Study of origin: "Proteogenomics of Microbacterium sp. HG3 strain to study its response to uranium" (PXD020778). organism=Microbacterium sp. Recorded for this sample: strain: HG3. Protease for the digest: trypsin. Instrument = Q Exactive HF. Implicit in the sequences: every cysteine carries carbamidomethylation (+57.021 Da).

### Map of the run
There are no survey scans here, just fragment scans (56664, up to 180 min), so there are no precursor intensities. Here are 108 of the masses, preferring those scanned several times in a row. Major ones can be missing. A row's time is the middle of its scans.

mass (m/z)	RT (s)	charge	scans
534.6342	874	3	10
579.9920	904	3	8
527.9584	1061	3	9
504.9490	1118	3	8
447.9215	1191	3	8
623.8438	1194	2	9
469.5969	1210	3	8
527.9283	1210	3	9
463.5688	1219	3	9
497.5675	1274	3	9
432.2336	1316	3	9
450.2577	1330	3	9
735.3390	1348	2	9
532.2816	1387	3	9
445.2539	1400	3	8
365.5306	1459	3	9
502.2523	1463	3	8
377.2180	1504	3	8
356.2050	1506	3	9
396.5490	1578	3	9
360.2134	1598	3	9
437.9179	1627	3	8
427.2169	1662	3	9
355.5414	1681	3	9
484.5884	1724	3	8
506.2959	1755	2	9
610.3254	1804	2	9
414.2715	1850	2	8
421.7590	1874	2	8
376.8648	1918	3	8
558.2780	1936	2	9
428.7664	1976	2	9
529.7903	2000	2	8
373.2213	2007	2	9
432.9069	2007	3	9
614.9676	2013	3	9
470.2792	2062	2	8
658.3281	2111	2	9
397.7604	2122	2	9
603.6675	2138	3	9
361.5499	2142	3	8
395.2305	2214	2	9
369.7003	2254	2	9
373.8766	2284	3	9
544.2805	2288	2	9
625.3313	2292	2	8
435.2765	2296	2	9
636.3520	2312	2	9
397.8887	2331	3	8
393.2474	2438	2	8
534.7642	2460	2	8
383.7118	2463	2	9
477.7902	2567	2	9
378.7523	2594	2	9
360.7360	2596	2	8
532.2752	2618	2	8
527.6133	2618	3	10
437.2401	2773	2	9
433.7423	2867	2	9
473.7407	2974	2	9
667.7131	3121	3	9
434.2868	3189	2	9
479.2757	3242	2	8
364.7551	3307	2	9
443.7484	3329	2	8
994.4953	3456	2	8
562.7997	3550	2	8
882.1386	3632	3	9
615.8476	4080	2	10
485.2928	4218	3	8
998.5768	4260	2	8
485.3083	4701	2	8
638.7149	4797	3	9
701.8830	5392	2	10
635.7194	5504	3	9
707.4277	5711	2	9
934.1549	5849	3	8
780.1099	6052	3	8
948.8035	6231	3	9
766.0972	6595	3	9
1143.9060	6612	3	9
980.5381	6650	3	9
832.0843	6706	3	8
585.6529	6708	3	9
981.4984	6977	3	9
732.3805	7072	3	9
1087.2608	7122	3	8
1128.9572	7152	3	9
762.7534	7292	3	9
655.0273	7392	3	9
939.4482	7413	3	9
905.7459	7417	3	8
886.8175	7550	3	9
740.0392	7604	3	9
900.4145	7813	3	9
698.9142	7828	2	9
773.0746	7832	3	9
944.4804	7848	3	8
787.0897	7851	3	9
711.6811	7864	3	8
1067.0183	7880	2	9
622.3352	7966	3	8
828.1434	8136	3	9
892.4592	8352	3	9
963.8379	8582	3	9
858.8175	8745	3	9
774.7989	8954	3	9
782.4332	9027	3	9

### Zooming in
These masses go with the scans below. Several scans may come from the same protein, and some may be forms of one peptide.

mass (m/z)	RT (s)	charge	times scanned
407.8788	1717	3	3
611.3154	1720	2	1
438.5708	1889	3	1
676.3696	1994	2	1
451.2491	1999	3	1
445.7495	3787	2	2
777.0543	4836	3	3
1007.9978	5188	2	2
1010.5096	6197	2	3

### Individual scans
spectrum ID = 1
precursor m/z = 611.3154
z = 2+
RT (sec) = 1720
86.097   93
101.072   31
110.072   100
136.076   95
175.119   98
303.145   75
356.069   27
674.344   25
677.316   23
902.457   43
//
Peak identities:
y1 +R	175.119
y5	674.344
y7 +ID	902.457
b5	677.316
b2-NH3	303.145
imm. L/I	86.097
imm. Q	101.072
imm. Y	136.076
Sequences that fit:
1) YRIDEELQR (99%)

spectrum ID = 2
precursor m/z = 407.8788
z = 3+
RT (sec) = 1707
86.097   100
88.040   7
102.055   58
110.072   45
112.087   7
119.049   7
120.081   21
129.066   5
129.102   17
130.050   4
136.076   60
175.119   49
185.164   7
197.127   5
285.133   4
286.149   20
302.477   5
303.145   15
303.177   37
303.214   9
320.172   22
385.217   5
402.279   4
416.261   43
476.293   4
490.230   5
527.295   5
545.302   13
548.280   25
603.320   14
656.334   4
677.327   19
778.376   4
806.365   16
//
Peak identities:
y1 +R	175.119
y2 +Q	303.177
y3 +L	416.261
y4 +E	545.302
b2 +YR	320.172
b4 +ID	548.280
b5 +E	677.327
b6 +E	806.365
y2-NH3	286.149
y4-H2O	527.295
y5-H2O	656.334
b2-NH3	303.145
a6	778.376
int. RID	385.217
imm. L/I	86.097
imm. D	88.040
imm. E	102.055
imm. R-NH3	112.087
imm. Y	136.076
Sequences that fit:
1) YRIDEELQR (99%)

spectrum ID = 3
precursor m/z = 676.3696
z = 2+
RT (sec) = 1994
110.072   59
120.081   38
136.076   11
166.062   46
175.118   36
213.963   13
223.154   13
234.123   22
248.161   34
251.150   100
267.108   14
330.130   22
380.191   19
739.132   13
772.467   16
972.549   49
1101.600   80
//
Peak identities:
y1 +R	175.118
y8	772.467
y10 +EA	972.549
y11 +E	1101.600
b2 +LH	251.150
b3 +E	380.191
a2	223.154
int. HE	267.108
int. EEA	330.130
imm. H	110.072
Sequences that fit:
1) LHEEAALALGATR (90%)

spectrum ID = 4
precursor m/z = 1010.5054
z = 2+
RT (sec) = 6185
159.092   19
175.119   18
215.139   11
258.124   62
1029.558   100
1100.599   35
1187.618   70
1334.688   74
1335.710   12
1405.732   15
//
Peak identities:
y1 +R	175.119
y9	1029.558
y10 +A	1100.599
y11 +S	1187.618
y12 +F	1334.688
y13 +A	1405.732
b2 +AW	258.124
imm. W	159.092
Sequences that fit:
1) AWIDEAFSAPTVSEIVER (90%)

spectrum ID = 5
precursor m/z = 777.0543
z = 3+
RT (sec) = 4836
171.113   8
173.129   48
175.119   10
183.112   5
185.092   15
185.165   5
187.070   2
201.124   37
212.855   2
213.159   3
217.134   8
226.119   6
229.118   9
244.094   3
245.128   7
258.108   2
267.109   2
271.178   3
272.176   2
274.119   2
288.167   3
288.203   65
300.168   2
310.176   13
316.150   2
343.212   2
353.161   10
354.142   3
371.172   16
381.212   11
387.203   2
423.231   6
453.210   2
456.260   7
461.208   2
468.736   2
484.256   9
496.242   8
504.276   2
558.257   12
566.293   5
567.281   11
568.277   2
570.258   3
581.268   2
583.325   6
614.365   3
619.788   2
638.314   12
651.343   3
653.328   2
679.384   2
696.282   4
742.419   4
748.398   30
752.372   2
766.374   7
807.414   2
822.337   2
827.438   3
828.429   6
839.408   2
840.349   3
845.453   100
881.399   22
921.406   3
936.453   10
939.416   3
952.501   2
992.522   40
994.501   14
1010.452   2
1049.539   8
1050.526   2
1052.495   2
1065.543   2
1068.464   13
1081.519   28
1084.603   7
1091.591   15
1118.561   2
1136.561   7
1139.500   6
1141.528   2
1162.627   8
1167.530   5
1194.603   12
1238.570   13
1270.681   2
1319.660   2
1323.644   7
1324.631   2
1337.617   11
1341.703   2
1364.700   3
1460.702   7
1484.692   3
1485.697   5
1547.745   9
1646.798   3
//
Peak identities:
y1 +R	175.119
y2 +I	288.203
y4 +TD	504.276
y5 +F	651.343
y6 +P	748.398
y7 +P	845.453
y7(2+)	423.231
y8 +F	992.522
y9 +V	1091.591
y10 +A	1162.627
b2 +DA	187.070
b5 +KHE	581.268
b8 +DGS	840.349
b9 +V	939.416
b10 +E	1068.464
b11 +V	1167.530
b12 +A	1238.570
b12(2+)	619.788
b13 +V	1337.617
b14 +F	1484.692
y2-NH3	271.178
y7-H2O	827.438
y7-NH3	828.429
b8-H2O	822.337
b9-H2O	921.406
b9-H2O(2+)	461.208
int. VA	171.113
int. FP-CO	217.134
int. VE	229.118
int. FP	245.128
int. HE	267.109
int. SVE	316.150
int. PPFTD	558.257
Sequences that fit:
1) DAKHEDGSVEVAVFPPFTDIR (99%)
Probably co-isolated: VTPSWIVSHEISLDQAADAYK (3+, m/z 777.39): b2 201.124, y2 310.176, y3 381.212, y4 496.242, y5 567.281, y6 638.314, y7 766.374, y8 881.399, y10 1081.519, y11 1194.603, y12 1323.644, y13 1460.702, y15 1646.798

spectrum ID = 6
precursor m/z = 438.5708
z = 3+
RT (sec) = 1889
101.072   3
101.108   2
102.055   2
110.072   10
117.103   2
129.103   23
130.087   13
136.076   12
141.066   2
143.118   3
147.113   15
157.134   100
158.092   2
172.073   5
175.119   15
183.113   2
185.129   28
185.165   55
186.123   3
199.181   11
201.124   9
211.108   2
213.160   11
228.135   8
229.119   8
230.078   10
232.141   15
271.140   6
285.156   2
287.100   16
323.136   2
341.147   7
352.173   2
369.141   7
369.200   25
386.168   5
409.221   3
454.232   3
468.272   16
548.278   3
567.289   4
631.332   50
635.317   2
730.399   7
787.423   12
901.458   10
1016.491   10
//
Peak identities:
y1 +R	175.119
y2 +G	232.141
y3 +H	369.200
y4 +V	468.272
y5 +Y	631.332
y6 +V	730.399
y7 +G	787.423
y8 +N	901.458
y9 +D	1016.491
b2 +AL	185.129
y1-NH3	158.092
y3-NH3	352.173
a2	157.134
int. NG	172.073
int. ID-CO	201.124
int. ID	229.119
int. DN	230.078
int. NGV	271.140
int. DNG	287.100
int. DNGV	386.168
imm. H	110.072
imm. Y	136.076
Sequences that fit:
1) ALIDNGVYVHGR (99%)

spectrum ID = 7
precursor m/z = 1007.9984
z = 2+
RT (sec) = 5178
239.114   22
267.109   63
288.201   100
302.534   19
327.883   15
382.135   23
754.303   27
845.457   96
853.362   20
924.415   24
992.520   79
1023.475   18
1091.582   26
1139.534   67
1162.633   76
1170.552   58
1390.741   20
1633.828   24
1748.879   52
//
Against scan 5, the neutral mass is about 314.16 Da lighter. Shared peaks include that scan's y2, y7, y8, y9 and y10. Shifted by that mass: that scan's b5 to 267.109 (b2 here), b10 to 754.303 (b7 here), b11 to 853.362 (b8 here), b12 to 924.415 (b9 here), b13 to 1023.475 (b10 here).
Peak identities:
y2 +IR	288.201
y7	845.457
y8 +F	992.520
y9 +V	1091.582
y10 +A	1162.633
y12 +EV	1390.741
y15 +GSV	1633.828
y16 +D	1748.879
b2 +HE	267.109
b3 +D	382.135
b7	754.303
b8 +V	853.362
b9 +A	924.415
b10 +V	1023.475
b11 +F	1170.552
a2	239.114
Sequences that fit:
1) HEDGSVEVAVFPPFTDIR (99%)

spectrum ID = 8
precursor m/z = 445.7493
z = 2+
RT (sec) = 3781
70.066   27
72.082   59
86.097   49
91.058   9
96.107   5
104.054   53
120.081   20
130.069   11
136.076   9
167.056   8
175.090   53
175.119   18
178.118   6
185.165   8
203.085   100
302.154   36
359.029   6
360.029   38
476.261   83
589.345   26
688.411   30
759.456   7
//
Peak identities:
y1 +R	175.119
y4 +PFG	476.261
y5 +L	589.345
y6 +V	688.411
y7 +A	759.456
b2 +MA	203.085
b3 +V	302.154
a2	175.090
imm. P	70.066
imm. V	72.082
imm. L/I	86.097
imm. M	104.054
imm. F	120.081
Sequences that fit:
1) MAVLPFGR (99%)

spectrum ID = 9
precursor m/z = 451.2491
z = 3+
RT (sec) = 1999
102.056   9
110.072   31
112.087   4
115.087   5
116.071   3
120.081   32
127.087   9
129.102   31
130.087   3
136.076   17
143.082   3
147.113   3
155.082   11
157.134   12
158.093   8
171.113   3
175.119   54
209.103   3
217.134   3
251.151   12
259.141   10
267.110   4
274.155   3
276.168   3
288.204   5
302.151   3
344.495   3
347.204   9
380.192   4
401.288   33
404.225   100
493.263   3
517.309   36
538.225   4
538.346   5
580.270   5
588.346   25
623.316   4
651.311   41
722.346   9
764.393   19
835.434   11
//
Same neutral mass as scan 3, in a different charge state and at about the same time. Recurring here: scan 3's b2, b3 and y1.
Peak identities:
y1 +R	175.119
y2 +T	276.168
y3 +A	347.204
y4 +G	404.225
y5 +L	517.309
y6 +A	588.346
b2 +LH	251.151
b3 +E	380.192
b5 +EA	580.270
b6 +A	651.311
b7 +L	764.393
b8 +A	835.434
y1-NH3	158.093
y2-NH3	259.141
a6	623.316
int. AA-CO	115.087
int. AA	143.082
int. LG	171.113
int. HE	267.110
imm. E	102.056
imm. H	110.072
imm. R-NH3	112.087
Sequences that fit:
1) LHEEAALALGATR (99%)

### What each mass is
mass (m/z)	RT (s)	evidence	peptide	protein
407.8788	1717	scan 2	YRIDEELQR	Magnesium and cobalt transport protein CorA (A0ACD4B5Y4)
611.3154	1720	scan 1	YRIDEELQR	Magnesium and cobalt transport protein CorA (A0ACD4B5Y4)
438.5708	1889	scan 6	ALIDNGVYVHGR	Magnesium and cobalt transport protein CorA (A0ACD4B5Y4)
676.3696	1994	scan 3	LHEEAALALGATR	pstC
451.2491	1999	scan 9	LHEEAALALGATR	pstC
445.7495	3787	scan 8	MAVLPFGR	pstC
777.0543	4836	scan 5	DAKHEDGSVEVAVFPPFTDIR	tpiA
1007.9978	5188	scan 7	HEDGSVEVAVFPPFTDIR	tpiA
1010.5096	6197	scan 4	AWIDEAFSAPTVSEIVER	-

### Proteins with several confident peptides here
- Scans 1, 2 and 6: 2 peptides of Magnesium and cobalt transport protein CorA (NMQ05_00795, A0ACD4B5Y4, Microbacterium maritypicum). These scans cover residues 2-13 and 217-225 of its 334 residues.
- Scans 3, 8 and 9: 2 peptides of Phosphate ABC transporter permease subunit PstC (pstC, A0ACD4B412, Microbacterium maritypicum). These scans cover residues 196-208 and 214-221 of its 316 residues.
- Scans 5 and 7: 2 peptides of Triosephosphate isomerase (tpiA, A0AAJ5VDT3, Microbacterium maritypicum). These scans cover residues 36-56 of its 263 residues.